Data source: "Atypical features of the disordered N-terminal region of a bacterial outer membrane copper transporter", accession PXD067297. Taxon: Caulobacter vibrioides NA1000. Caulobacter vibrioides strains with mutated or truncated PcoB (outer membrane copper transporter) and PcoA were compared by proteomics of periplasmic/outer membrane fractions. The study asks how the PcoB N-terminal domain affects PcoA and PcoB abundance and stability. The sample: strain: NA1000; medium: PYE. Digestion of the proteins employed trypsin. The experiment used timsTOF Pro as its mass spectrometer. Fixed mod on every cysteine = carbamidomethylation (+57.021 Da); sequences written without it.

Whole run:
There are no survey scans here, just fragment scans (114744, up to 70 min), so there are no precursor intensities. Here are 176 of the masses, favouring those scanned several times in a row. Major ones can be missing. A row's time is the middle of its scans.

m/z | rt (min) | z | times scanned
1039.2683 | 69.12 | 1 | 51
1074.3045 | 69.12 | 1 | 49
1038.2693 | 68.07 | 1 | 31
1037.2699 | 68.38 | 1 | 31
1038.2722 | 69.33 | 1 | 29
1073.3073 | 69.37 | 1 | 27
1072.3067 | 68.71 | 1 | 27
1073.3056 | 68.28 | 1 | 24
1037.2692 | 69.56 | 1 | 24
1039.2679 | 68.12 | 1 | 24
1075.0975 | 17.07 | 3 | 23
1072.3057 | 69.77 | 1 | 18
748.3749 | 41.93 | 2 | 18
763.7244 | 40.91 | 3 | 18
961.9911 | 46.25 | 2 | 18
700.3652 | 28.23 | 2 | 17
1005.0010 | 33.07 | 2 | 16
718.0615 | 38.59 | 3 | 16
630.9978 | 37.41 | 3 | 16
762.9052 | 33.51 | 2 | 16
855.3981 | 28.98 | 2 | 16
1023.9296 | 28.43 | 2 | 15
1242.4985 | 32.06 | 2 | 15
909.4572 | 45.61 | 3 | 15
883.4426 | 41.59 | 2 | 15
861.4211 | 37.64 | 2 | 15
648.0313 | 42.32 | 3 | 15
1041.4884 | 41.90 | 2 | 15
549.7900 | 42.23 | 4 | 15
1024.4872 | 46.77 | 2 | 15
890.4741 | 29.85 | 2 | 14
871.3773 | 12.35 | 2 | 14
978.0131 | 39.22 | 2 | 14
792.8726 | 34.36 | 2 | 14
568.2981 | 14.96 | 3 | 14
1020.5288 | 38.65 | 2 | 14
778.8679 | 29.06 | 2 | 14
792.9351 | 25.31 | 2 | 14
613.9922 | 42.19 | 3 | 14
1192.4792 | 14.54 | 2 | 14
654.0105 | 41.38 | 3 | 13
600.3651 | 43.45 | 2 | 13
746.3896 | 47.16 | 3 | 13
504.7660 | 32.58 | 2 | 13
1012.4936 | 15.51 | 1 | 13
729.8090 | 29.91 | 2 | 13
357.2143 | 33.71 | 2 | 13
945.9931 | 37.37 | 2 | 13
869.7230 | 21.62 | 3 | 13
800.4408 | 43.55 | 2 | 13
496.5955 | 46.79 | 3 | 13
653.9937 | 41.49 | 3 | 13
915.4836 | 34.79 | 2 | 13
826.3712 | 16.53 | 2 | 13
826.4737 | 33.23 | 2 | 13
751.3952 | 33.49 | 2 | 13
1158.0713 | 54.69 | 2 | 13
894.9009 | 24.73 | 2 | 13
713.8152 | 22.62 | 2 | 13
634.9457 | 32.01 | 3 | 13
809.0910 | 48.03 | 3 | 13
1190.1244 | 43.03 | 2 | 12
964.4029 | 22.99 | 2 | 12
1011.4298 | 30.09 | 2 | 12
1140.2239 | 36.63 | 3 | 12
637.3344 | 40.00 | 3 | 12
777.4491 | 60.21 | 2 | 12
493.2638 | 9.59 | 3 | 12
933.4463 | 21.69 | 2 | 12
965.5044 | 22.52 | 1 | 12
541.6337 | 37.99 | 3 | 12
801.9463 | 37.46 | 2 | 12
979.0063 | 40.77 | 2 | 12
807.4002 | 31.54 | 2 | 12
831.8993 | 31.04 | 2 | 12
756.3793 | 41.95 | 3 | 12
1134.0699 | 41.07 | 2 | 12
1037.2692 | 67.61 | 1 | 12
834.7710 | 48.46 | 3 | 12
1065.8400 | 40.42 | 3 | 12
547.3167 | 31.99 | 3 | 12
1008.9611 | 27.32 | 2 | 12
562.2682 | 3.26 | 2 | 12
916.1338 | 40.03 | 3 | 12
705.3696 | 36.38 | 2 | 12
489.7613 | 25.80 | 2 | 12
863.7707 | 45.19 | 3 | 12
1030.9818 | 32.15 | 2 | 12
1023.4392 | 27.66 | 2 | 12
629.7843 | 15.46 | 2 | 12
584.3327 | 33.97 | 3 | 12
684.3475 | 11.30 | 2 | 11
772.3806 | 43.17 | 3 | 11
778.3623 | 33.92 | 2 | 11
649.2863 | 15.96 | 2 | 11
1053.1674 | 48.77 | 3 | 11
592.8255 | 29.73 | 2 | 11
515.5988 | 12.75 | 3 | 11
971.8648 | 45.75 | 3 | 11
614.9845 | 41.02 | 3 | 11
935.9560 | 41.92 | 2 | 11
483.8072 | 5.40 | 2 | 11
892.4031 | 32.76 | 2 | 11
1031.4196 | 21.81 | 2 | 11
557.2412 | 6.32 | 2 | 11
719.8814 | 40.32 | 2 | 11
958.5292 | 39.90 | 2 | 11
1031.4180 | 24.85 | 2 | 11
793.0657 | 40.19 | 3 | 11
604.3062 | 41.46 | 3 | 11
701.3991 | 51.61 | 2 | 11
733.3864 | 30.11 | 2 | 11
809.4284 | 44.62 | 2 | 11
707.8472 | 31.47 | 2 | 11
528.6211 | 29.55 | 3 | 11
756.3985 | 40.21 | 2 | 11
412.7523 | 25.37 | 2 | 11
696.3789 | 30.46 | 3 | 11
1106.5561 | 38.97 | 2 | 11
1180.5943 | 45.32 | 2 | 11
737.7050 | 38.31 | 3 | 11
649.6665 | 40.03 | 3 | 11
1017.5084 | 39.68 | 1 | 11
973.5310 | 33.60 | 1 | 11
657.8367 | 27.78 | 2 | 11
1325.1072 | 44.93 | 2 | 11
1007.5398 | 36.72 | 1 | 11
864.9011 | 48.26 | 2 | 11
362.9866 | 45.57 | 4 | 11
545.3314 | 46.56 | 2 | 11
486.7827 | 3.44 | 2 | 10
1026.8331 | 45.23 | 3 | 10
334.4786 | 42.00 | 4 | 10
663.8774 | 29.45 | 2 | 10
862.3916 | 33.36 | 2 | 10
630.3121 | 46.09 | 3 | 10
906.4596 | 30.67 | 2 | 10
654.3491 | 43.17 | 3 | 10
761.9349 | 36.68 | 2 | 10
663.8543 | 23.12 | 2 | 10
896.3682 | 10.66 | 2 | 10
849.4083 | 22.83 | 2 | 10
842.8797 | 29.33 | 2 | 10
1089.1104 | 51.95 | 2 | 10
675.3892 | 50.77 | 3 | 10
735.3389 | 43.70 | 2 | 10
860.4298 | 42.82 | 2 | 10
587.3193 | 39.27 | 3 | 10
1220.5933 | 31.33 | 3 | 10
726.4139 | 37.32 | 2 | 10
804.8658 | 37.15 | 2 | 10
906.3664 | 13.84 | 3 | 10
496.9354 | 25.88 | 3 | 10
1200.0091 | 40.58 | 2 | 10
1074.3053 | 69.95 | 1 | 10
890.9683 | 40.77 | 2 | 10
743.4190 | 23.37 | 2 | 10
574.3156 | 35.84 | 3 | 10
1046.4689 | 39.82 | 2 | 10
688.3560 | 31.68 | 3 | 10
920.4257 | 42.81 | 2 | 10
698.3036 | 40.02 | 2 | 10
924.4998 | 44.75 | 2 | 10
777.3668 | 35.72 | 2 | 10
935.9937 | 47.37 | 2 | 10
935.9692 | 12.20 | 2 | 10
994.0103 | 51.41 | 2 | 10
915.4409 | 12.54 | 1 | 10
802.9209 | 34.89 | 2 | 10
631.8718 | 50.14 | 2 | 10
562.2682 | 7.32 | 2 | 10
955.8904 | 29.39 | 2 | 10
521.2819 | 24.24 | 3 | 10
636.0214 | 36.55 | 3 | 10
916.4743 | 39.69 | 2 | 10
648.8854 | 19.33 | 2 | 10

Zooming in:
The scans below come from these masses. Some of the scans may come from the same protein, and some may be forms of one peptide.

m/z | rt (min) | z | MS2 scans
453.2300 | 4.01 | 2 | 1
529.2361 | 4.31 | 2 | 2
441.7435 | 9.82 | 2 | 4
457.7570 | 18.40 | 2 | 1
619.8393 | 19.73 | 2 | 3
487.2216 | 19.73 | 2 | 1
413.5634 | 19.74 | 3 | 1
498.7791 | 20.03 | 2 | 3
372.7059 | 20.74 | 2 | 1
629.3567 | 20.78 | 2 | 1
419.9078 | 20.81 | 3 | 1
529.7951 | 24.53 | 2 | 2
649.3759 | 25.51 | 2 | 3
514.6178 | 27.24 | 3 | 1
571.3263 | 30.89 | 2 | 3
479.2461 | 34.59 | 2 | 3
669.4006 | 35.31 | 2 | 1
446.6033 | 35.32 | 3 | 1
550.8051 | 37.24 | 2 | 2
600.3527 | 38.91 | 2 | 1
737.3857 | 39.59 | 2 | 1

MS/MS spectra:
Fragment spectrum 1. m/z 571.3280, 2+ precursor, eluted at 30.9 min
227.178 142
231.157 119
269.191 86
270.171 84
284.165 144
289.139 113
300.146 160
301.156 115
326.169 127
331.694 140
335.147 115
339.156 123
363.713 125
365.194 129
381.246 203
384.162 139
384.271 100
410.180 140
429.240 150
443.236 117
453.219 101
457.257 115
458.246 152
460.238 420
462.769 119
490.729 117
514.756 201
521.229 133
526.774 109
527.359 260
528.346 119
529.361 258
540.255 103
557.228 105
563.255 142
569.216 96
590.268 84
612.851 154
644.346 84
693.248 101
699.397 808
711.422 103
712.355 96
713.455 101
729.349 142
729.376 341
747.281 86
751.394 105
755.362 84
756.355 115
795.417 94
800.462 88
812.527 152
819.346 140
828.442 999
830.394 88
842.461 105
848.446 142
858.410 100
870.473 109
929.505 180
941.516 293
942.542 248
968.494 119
Top hit: TVIEGDPVALK
Confidence in the match: very high
Protein: histidine kinase (CCNA_01239, A0A0H3C621)
What each peak is: 527.36 [y5+]; 699.40 [y7+]; 828.44 [y8+]; 941.52 [y9+]; 712.36 [b7+]; 381.25 [int(PVAL)]

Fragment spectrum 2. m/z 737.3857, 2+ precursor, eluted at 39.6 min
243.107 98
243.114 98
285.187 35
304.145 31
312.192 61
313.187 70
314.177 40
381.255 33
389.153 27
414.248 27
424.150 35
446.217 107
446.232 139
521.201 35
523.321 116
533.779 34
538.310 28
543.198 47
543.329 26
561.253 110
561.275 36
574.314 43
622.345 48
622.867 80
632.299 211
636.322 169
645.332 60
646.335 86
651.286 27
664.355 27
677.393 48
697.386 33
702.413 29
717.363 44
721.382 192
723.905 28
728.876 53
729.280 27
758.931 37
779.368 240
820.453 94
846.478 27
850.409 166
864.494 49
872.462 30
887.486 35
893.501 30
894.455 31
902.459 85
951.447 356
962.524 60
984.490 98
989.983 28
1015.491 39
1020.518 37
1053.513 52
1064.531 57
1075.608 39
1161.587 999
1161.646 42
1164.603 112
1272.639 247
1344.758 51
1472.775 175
Top hit: LAQPITAFADAAER
Confidence in the match: very high
Protein: histidine kinase (CCNA_01239, A0A0H3C621)
What each peak is: 446.23 [y4+]; 561.25 [y5+]; 632.30 [y6+]; 779.37 [y7+]; 850.41 [y8+]; 951.45 [y9+]; 1064.53 [y10+]; 1161.59 [y11+]; 645.33 [y12++]; 313.19 [b3+]; 523.32 [b5+]; 1272.64 [y12-NH3+]; 636.32 [y12-H2O++]; 677.39 [b7-H2O+]; 285.19 [a3+]; 728.88 [parent-NH3++]; 312.19 [int(PIT)]
Looks chimeric with: NGAYDGDATTPALAAVFKPSDK (3+), giving 243.11 [b3+]; 521.20 [b5+]; 574.31 [y5+]; 721.38 [y6+]; 820.45 [y7+]; 962.52 [y9+]; 1075.61 [y10+]

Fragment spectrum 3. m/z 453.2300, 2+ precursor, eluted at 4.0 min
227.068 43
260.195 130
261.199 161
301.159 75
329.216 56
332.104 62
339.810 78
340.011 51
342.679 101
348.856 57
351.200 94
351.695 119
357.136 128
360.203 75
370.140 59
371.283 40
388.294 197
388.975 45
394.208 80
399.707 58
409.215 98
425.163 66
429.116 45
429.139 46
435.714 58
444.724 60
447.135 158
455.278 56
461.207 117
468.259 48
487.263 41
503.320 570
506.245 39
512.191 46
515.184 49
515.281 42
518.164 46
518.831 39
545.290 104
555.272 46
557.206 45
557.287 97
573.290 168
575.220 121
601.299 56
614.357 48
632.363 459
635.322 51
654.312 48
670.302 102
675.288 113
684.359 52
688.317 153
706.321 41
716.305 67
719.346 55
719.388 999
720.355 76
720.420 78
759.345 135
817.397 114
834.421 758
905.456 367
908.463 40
Top hit: ADSEDKLK
Confidence in the match: very high
Protein: Tetratricopeptide repeat family protein (CCNA_01396, A0A0H3C996)
What each peak is: 260.20 [y2+]; 388.29 [y3+]; 503.32 [y4+]; 632.36 [y5+]; 719.39 [y6+]; 360.20 [y6++]; 834.42 [y7+]; 518.16 [b5+]; 759.35 [b7+]; 614.36 [y5-H2O+]; 351.20 [y6-H2O++]; 817.40 [y7-NH3+]; 444.72 [parent-NH3++]; 905.46 [parent+]; 447.14 [int(DSED)]

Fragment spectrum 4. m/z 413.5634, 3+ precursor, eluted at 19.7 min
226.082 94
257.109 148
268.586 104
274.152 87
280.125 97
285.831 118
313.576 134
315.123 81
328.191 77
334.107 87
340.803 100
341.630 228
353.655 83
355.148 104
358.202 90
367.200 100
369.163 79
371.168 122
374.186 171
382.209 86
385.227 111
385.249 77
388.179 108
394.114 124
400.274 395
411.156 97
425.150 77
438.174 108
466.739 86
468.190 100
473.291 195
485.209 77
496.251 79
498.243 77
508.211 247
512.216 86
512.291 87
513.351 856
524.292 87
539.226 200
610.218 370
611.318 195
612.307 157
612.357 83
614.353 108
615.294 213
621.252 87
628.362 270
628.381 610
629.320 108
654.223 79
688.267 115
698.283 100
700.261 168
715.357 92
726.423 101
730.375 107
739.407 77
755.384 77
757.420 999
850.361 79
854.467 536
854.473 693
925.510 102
Top hit: IEAAPEDIRPK
Confidence in the match: very high
Protein: histidine kinase (CCNA_01239, A0A0H3C621)
What each peak is: 513.35 [y4+]; 628.38 [y5+]; 757.42 [y6+]; 854.47 [y7+]; 925.51 [y8+]; 739.41 [y6-H2O+]; 367.20 [b4-H2O+]; 611.32 [int(PEDIR)]

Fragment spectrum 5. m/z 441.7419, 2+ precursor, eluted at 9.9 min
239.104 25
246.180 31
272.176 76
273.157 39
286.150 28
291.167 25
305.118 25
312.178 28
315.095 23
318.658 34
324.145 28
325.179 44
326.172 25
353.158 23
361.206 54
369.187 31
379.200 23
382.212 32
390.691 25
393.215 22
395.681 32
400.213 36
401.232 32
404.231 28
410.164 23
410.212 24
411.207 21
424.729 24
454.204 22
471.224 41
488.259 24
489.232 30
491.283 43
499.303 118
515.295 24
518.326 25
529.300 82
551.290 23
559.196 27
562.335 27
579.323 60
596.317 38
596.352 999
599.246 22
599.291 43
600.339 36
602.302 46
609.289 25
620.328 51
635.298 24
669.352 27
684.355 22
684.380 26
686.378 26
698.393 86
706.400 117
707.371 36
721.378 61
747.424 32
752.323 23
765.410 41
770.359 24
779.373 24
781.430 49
Top hit: TGQPVQPR
Confidence in the match: high
Protein: histidine kinase (CCNA_01239, A0A0H3C621)
What each peak is: 272.18 [y2+]; 499.30 [y4+]; 596.35 [y5+]; 781.43 [y7+]; 579.32 [y5-NH3+]; 707.37 [y6-NH3+]

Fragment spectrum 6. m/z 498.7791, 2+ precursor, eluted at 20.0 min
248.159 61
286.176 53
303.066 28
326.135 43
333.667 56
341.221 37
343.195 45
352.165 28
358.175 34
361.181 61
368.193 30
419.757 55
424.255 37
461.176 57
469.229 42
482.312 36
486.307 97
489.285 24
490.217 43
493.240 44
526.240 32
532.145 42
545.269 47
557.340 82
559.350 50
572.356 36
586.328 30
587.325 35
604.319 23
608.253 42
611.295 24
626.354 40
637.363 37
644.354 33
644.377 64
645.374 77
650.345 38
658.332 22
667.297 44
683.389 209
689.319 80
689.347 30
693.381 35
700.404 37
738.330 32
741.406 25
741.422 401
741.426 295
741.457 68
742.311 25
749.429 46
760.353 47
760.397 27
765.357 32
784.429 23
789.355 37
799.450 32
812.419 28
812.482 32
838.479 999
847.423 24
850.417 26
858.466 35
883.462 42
Top hit: SAPPSAPTLR
Confidence in the match: very high
Protein: Tetratricopeptide repeat family protein (CCNA_01396, A0A0H3C996)
What each peak is: 486.31 [y4+]; 557.34 [y5+]; 644.38 [y6+]; 741.43 [y7+]; 838.48 [y8+]; 626.35 [y6-H2O+]; 493.24 [b6-H2O+]

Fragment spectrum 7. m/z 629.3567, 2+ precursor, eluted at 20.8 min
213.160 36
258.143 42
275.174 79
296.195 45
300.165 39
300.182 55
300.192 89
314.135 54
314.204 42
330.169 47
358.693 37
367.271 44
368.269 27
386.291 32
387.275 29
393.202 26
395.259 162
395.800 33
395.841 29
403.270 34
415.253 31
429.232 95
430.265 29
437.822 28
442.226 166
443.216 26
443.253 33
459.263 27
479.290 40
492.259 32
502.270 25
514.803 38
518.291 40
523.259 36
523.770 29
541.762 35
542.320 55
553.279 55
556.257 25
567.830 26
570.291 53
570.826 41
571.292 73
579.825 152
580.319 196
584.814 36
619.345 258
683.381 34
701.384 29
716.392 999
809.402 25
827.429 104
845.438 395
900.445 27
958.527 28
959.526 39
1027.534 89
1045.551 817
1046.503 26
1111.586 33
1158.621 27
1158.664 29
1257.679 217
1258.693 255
Top hit: VLSLEPTDKQK
Confidence in the match: very high
Protein: Tetratricopeptide repeat family protein (CCNA_01396, A0A0H3C996)
What each peak is: 275.17 [y2+]; 403.27 [y3+]; 518.29 [y4+]; 619.35 [y5+]; 716.39 [y6+]; 845.44 [y7+]; 958.53 [y8+]; 1045.55 [y9+]; 1158.62 [y10+]; 579.83 [y10++]; 213.16 [b2+]; 300.19 [b3+]; 542.32 [b5+]; 1111.59 [b10+]; 258.14 [y2-NH3+]; 827.43 [y7-H2O+]; 1027.53 [y9-H2O+]; 570.83 [y10-H2O++]; 395.26 [b4-H2O+]; 314.14 [int(PTD)]; 330.17 [int(SLE)]; 443.25 [int(LSLE)]; 570.29 [int(PTDKQ)]

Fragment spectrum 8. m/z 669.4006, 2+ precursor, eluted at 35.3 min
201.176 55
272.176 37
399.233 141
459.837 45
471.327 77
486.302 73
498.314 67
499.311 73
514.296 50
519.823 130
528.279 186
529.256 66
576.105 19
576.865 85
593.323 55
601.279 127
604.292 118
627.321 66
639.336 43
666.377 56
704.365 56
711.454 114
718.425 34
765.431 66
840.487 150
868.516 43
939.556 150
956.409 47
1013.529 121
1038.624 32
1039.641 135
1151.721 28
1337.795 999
Top hit: WLVVEPKPTLR
Confidence in the match: very high
Protein: histidine kinase (CCNA_01239, A0A0H3C621)
What each peak is: 486.30 [y4+]; 711.45 [y6+]; 840.49 [y7+]; 939.56 [y8+]; 1038.62 [y9+]; 519.82 [y9++]; 1151.72 [y10+]; 399.23 [b3+]; 498.31 [b4+]; 272.18 [a2+]; 1337.80 [parent+]

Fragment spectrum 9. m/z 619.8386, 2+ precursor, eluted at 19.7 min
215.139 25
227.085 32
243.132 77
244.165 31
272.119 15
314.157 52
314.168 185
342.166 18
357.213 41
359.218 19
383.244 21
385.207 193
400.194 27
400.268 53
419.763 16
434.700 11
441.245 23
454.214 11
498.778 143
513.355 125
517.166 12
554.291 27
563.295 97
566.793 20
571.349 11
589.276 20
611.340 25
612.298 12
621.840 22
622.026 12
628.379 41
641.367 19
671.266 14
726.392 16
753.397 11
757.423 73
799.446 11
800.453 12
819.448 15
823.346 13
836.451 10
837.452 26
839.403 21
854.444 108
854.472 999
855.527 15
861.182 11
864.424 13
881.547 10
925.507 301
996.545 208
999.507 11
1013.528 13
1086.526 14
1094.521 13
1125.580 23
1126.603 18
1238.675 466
Same neutral mass as scan 4, in a different charge state and at about the same time. Shared peaks include scan 4's y4+, y5+, y6+, y7+ and y8+.
Top hit: IEAAPEDIRPK
Confidence in the match: very high
Protein: histidine kinase (CCNA_01239, A0A0H3C621)
What each peak is: 244.17 [y2+]; 400.27 [y3+]; 513.36 [y4+]; 628.38 [y5+]; 757.42 [y6+]; 854.47 [y7+]; 925.51 [y8+]; 996.55 [y9+]; 498.78 [y9++]; 1125.58 [y10+]; 563.30 [y10++]; 243.13 [b2+]; 314.17 [b3+]; 385.21 [b4+]; 839.40 [b8+]; 383.24 [y3-NH3+]; 611.34 [y5-NH3+]; 836.45 [y7-H2O+]; 837.45 [y7-NH3+]; 554.29 [y10-H2O++]; 215.14 [a2+]; 357.21 [a4+]; 1238.68 [parent+]

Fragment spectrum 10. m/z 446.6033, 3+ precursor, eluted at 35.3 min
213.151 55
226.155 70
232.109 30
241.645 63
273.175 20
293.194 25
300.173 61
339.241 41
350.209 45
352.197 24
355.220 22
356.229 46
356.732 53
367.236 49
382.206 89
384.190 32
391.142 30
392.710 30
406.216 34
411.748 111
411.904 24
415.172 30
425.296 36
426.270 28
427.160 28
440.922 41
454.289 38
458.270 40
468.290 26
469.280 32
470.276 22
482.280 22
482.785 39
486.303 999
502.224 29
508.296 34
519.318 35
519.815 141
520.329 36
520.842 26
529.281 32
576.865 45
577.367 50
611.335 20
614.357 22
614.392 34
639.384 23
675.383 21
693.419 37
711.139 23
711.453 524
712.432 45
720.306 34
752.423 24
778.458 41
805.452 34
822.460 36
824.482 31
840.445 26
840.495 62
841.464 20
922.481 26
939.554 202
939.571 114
Same neutral mass as scan 8, at another charge and at about the same time. Recurring here: that scan's y4+, y6+, y7+, y8+ and y9++.
Top hit: WLVVEPKPTLR
Confidence in the match: very high
Protein: histidine kinase (CCNA_01239, A0A0H3C621)
What each peak is: 486.30 [y4+]; 614.39 [y5+]; 711.45 [y6+]; 356.23 [y6++]; 840.50 [y7+]; 939.55 [y8+]; 470.28 [y8++]; 519.82 [y9++]; 300.17 [b2+]; 468.29 [y4-H2O+]; 469.28 [y4-NH3+]; 411.75 [y7-H2O++]; 440.92 [parent-NH3+++]; 226.16 [int(PK)]

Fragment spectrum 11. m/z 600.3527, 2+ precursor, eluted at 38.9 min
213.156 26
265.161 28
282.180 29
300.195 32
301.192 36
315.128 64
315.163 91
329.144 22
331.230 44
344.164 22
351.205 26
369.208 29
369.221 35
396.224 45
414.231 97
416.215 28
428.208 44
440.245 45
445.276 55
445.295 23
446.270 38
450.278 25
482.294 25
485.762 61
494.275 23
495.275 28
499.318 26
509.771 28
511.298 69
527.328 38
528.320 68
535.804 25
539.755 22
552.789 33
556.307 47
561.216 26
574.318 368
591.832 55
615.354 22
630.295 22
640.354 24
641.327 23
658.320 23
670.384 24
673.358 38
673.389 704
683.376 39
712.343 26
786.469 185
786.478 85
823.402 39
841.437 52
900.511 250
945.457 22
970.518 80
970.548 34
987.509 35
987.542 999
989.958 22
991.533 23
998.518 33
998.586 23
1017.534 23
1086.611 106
Top hit: LVSNLVENALK
Confidence in the match: very high
Protein: histidine kinase (CCNA_01239, A0A0H3C621)
What each peak is: 331.23 [y3+]; 445.28 [y4+]; 574.32 [y5+]; 673.39 [y6+]; 786.47 [y7+]; 900.51 [y8+]; 987.54 [y9+]; 494.28 [y9++]; 1086.61 [y10+]; 213.16 [b2+]; 300.20 [b3+]; 414.23 [b4+]; 556.31 [y5-H2O+]; 970.52 [y9-NH3+]; 485.76 [y9-NH3++]; 282.18 [b3-H2O+]; 396.22 [b4-H2O+]; 591.83 [parent-NH3++]; 315.13 [int(ENA)]; 315.16 [int(SNL)]

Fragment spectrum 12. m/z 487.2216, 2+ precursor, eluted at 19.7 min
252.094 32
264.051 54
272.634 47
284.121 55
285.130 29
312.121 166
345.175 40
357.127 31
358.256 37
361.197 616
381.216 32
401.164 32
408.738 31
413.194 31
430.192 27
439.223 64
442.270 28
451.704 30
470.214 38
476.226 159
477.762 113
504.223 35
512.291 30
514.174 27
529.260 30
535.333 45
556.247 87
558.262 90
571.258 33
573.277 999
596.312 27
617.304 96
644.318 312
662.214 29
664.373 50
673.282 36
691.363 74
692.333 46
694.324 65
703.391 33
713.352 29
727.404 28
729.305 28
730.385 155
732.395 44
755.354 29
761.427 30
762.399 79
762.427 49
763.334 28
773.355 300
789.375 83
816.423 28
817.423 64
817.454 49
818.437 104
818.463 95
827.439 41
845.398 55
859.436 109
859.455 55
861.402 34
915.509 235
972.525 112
Top hit: EAEAPDWR
Confidence in the match: very high
Protein: Tetratricopeptide repeat family protein (CCNA_01396, A0A0H3C996)
What each peak is: 361.20 [y2+]; 476.23 [y3+]; 573.28 [y4+]; 644.32 [y5+]; 773.36 [y6+]; 401.16 [b4+]; 556.25 [y4-NH3+]; 755.35 [y6-H2O+]; 312.12 [b3-H2O+]; 284.12 [int(APD)]

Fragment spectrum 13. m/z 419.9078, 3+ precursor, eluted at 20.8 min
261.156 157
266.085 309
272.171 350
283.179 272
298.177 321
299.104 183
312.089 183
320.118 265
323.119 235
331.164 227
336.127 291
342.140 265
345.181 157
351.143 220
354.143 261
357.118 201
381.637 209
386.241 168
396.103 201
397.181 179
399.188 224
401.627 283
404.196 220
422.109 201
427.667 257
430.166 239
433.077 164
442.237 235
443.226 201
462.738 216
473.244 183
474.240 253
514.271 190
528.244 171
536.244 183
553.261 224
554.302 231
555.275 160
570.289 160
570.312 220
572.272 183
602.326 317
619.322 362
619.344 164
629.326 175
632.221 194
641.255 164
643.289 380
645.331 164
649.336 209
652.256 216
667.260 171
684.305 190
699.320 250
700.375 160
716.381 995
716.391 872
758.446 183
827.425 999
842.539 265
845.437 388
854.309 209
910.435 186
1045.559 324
The same neutral mass as scan 7, at another charge and at about the same time. Shared peaks include scan 7's y5+, y6+, y7+ and y9+.
Top hit: VLSLEPTDKQK
Confidence in the match: high
Protein: Tetratricopeptide repeat family protein (CCNA_01396, A0A0H3C996)
What each peak is: 619.34 [y5+]; 716.39 [y6+]; 845.44 [y7+]; 1045.56 [y9+]; 386.24 [y3-NH3+]; 602.33 [y5-NH3+]; 827.43 [y7-H2O+]; 514.27 [y9-H2O++]; 570.29 [int(PTDKQ)]

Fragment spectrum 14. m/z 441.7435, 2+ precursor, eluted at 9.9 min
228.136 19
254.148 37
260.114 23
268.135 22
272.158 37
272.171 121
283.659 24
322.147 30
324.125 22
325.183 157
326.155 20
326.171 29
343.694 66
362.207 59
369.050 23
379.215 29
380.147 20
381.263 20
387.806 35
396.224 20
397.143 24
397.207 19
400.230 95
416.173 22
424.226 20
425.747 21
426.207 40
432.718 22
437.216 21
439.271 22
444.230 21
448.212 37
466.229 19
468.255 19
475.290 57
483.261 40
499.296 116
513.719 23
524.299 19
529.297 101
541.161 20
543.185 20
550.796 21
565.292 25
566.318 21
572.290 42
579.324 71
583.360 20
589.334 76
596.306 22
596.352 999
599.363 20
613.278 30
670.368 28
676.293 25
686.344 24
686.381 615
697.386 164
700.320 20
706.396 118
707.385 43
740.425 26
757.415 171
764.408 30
Same precursor as scan 5 and at about the same time. Recurring here: that scan's y2+, y4+ and y5+.
Top hit: TGQPVQPR
Confidence in the match: very high
Protein: histidine kinase (CCNA_01239, A0A0H3C621)
What each peak is: 272.17 [y2+]; 400.23 [y3+]; 499.30 [y4+]; 596.35 [y5+]; 483.26 [b5+]; 579.32 [y5-NH3+]; 707.39 [y6-NH3+]; 764.41 [y7-NH3+]; 466.23 [b5-NH3+]

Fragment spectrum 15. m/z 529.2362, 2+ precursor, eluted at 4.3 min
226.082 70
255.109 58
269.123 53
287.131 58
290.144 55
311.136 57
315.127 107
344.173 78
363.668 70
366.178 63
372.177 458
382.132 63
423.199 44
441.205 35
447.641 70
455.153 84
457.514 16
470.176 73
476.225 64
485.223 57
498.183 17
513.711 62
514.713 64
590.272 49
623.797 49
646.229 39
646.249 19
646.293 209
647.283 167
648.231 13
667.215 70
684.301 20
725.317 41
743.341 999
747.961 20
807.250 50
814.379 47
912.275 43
Top hit: EGGAPGGGDNAR
Confidence in the match: high
Protein: histidine kinase (CCNA_01239, A0A0H3C621)
What each peak is: 646.29 [y7+]; 743.34 [y8+]; 372.18 [y8++]; 814.38 [y9+]; 315.13 [b4+]; 363.67 [y8-NH3++]; 226.08 [b3-H2O+]; 269.12 [int(PGGG)]

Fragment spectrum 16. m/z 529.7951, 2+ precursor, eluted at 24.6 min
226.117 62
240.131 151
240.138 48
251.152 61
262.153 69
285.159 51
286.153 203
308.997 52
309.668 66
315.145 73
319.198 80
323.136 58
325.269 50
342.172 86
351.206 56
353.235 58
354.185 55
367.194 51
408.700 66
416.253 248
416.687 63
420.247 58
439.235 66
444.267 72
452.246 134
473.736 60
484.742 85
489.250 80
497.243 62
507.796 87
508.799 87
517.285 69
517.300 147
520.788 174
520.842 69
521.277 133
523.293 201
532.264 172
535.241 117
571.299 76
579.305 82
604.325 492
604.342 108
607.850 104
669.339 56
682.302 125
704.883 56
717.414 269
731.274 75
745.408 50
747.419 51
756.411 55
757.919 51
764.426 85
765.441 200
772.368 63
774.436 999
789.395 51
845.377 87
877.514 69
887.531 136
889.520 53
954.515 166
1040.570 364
Top hit: NGLGLSTPATK
Confidence in the match: very high
Protein: Tetratricopeptide repeat family protein (CCNA_01396, A0A0H3C996)
What each peak is: 319.20 [y3+]; 416.25 [y4+]; 517.30 [y5+]; 604.33 [y6+]; 717.41 [y7+]; 774.44 [y8+]; 887.53 [y9+]; 444.27 [y9++]; 285.16 [b3+]; 342.17 [b4+]; 756.41 [y8-H2O+]; 520.79 [parent-H2O++]; 521.28 [parent-NH3++]

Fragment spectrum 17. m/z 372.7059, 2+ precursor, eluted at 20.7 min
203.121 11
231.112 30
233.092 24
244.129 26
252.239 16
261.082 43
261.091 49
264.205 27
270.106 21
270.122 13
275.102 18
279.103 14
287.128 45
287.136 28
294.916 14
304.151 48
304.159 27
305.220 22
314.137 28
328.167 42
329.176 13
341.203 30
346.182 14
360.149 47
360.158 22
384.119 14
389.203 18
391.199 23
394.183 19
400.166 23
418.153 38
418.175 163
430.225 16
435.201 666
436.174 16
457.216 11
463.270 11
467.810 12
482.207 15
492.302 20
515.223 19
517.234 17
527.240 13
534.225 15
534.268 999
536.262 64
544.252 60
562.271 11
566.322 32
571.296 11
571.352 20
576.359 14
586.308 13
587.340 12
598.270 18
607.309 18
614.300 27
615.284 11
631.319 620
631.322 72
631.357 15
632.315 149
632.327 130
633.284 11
Top hit: no confident match

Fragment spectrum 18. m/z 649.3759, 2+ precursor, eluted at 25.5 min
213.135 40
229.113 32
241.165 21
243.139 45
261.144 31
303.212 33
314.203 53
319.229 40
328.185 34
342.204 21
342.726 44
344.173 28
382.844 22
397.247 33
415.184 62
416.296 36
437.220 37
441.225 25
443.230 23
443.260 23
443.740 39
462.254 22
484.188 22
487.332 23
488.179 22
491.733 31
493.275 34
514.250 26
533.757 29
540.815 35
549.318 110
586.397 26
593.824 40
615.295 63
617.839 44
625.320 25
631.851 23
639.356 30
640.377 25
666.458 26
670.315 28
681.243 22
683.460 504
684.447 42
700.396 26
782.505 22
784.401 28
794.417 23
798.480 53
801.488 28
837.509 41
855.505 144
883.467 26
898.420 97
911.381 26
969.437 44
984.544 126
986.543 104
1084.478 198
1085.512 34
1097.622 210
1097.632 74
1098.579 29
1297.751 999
Compared with scan 1, the neutral mass is about 156.10 Da heavier. Shifted by that mass: that scan's y5+ to 683.46 (y6+ here), y7+ to 855.51 (y8+ here), y8+ to 984.54 (y9+ here), y9+ to 1097.63 (y10+ here).
Top hit: TVIEGDPVALKR
Confidence in the match: very high
Protein: histidine kinase (CCNA_01239, A0A0H3C621)
What each peak is: 303.21 [y2+]; 416.30 [y3+]; 487.33 [y4+]; 586.40 [y5+]; 683.46 [y6+]; 798.48 [y7+]; 855.51 [y8+]; 984.54 [y9+]; 1097.63 [y10+]; 549.32 [y10++]; 314.20 [b3+]; 615.30 [b6+]; 640.38 [parent-H2O++]; 415.18 [int(IEGD)]
Looks chimeric with: LVDADSAYDTVK (2+), giving 328.19 [b3+]; 462.25 [y4+]; 514.25 [b5+]; 625.32 [y5+]; 1084.48 [y10+]

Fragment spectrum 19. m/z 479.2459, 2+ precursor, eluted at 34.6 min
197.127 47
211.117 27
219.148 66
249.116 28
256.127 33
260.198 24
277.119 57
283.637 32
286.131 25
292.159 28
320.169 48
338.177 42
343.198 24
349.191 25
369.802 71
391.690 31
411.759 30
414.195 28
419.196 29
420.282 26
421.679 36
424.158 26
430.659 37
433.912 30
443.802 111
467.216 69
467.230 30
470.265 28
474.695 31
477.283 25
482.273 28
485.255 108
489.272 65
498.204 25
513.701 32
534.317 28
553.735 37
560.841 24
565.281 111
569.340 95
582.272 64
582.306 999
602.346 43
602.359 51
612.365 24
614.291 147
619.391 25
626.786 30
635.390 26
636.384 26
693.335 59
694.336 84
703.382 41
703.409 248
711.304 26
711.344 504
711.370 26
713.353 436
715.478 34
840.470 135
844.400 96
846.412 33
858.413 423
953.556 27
Top hit: VFEPFYR
Confidence in the match: very high
Protein: histidine kinase (CCNA_01239, A0A0H3C621)
What each peak is: 338.18 [y2+]; 485.26 [y3+]; 582.31 [y4+]; 711.34 [y5+]; 858.41 [y6+]; 320.17 [y2-H2O+]; 565.28 [y4-NH3+]; 693.34 [y5-H2O+]; 219.15 [a2+]; 277.12 [int(FE)]
Looks chimeric with: SNVALLHTLGASVR (3+), giving 602.36 [y6+]; 703.41 [y7+]; 840.47 [y8+]; 953.56 [y9+]

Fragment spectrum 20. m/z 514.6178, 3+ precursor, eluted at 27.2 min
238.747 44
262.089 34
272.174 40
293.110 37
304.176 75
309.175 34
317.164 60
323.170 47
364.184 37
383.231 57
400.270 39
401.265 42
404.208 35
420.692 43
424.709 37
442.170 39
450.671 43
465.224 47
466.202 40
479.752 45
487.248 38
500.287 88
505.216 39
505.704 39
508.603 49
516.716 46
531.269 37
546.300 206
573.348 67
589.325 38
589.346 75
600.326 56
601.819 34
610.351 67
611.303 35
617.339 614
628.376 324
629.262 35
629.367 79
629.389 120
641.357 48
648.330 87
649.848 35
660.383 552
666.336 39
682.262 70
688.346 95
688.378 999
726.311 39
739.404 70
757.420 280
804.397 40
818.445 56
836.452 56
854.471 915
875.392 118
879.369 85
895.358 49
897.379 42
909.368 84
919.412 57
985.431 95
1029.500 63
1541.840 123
Relative to scan 4, the neutral mass is about 303.16 Da heavier. Shared peaks include scan 4's y5+, y6+ and y7+.
Top hit: FRIEAAPEDIRPK
Confidence in the match: very high
Protein: histidine kinase (CCNA_01239, A0A0H3C621)
What each peak is: 400.27 [y3+]; 628.38 [y5+]; 757.42 [y6+]; 854.47 [y7+]; 304.18 [b2+]; 546.30 [b4+]; 617.34 [b5+]; 309.18 [b5++]; 688.38 [b6+]; 1029.50 [b9+]; 649.85 [b11++]; 739.40 [y6-H2O+]; 836.45 [y7-H2O+]; 589.35 [a5+]; 660.38 [a6+]; 1541.84 [parent+]

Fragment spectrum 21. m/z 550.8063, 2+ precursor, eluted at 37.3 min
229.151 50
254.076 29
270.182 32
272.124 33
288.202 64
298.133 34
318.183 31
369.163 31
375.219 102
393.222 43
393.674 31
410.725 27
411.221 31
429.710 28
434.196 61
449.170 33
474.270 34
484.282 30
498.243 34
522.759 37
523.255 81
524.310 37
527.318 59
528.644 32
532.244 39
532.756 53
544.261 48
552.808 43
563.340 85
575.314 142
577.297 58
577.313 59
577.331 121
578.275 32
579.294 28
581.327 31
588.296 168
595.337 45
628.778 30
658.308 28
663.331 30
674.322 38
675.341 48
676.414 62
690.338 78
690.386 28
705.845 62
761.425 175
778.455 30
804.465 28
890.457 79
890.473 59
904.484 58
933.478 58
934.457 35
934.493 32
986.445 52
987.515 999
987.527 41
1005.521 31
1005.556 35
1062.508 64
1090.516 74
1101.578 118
Top hit: LPEALAMVEK
Confidence in the match: very high
Protein: Tetratricopeptide repeat family protein (CCNA_01396, A0A0H3C996)
What each peak is: 375.22 [y3+]; 577.30 [y5+]; 690.39 [y6+]; 761.43 [y7+]; 890.47 [y8+]; 987.52 [y9+]; 411.22 [b4+]; 524.31 [b5+]; 595.34 [b6+]; 577.33 [b6-H2O+]

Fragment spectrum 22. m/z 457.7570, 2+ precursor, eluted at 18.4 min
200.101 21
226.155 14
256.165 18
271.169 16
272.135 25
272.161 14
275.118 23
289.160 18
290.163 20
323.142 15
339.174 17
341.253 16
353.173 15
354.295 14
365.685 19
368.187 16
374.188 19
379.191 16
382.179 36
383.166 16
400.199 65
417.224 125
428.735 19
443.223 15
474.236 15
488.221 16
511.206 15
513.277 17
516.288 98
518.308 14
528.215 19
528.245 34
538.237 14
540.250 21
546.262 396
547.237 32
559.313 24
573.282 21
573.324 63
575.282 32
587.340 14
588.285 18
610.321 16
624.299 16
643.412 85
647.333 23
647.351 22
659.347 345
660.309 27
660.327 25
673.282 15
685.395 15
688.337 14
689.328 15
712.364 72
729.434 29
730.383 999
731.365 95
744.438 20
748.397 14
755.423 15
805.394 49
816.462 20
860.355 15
Top hit: AIALEQGGR
Confidence in the match: very high
Protein: Tetratricopeptide repeat family protein (CCNA_01396, A0A0H3C996)
What each peak is: 289.16 [y3+]; 417.22 [y4+]; 546.26 [y5+]; 659.35 [y6+]; 730.38 [y7+]; 256.17 [b3+]; 272.14 [y3-NH3+]

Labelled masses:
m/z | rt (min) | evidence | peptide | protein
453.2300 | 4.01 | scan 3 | ADSEDKLK | Tetratricopeptide repeat family protein (A0A0H3C996)
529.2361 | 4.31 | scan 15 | EGGAPGGGDNAR | histidine kinase (A0A0H3C621)
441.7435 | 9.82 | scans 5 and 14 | TGQPVQPR | histidine kinase (A0A0H3C621)
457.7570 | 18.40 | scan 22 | AIALEQGGR | Tetratricopeptide repeat family protein (A0A0H3C996)
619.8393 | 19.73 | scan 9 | IEAAPEDIRPK | histidine kinase (A0A0H3C621)
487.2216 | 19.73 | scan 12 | EAEAPDWR | Tetratricopeptide repeat family protein (A0A0H3C996)
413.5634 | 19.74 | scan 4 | IEAAPEDIRPK | histidine kinase (A0A0H3C621)
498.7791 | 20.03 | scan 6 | SAPPSAPTLR | Tetratricopeptide repeat family protein (A0A0H3C996)
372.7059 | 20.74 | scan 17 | unknown | -
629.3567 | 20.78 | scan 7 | VLSLEPTDKQK | Tetratricopeptide repeat family protein (A0A0H3C996)
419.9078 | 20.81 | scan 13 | VLSLEPTDKQK | Tetratricopeptide repeat family protein (A0A0H3C996)
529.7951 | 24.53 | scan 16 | NGLGLSTPATK | Tetratricopeptide repeat family protein (A0A0H3C996)
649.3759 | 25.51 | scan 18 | TVIEGDPVALKR | histidine kinase (A0A0H3C621)
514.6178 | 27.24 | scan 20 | FRIEAAPEDIRPK | histidine kinase (A0A0H3C621)
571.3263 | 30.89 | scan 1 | TVIEGDPVALK | histidine kinase (A0A0H3C621)
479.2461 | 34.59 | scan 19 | VFEPFYR | histidine kinase (A0A0H3C621)
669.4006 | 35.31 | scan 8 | WLVVEPKPTLR | histidine kinase (A0A0H3C621)
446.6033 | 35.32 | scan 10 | WLVVEPKPTLR | histidine kinase (A0A0H3C621)
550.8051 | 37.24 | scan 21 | LPEALAMVEK | Tetratricopeptide repeat family protein (A0A0H3C996)
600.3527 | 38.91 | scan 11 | LVSNLVENALK | histidine kinase (A0A0H3C621)
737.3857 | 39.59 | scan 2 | LAQPITAFADAAER | histidine kinase (A0A0H3C621)

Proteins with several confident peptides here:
- Scans 1, 2, 4, 5, 8, 9, 10, 11, 14, 15, 18, 19 and 20: 10 peptides of histidine kinase (CCNA_01239, A0A0H3C621). These scans cover residues 55-62, 145-156, 181-191, 221-234, 293-305, 364-386 and 421-427 of its 475 residues.
- Scans 3, 6, 7, 12, 13, 16, 21 and 22: 7 peptides of Tetratricopeptide repeat family protein (CCNA_01396, A0A0H3C996). These scans cover residues 261-270, 406-413, 419-427, 463-472 and 541-570 of its 576 residues.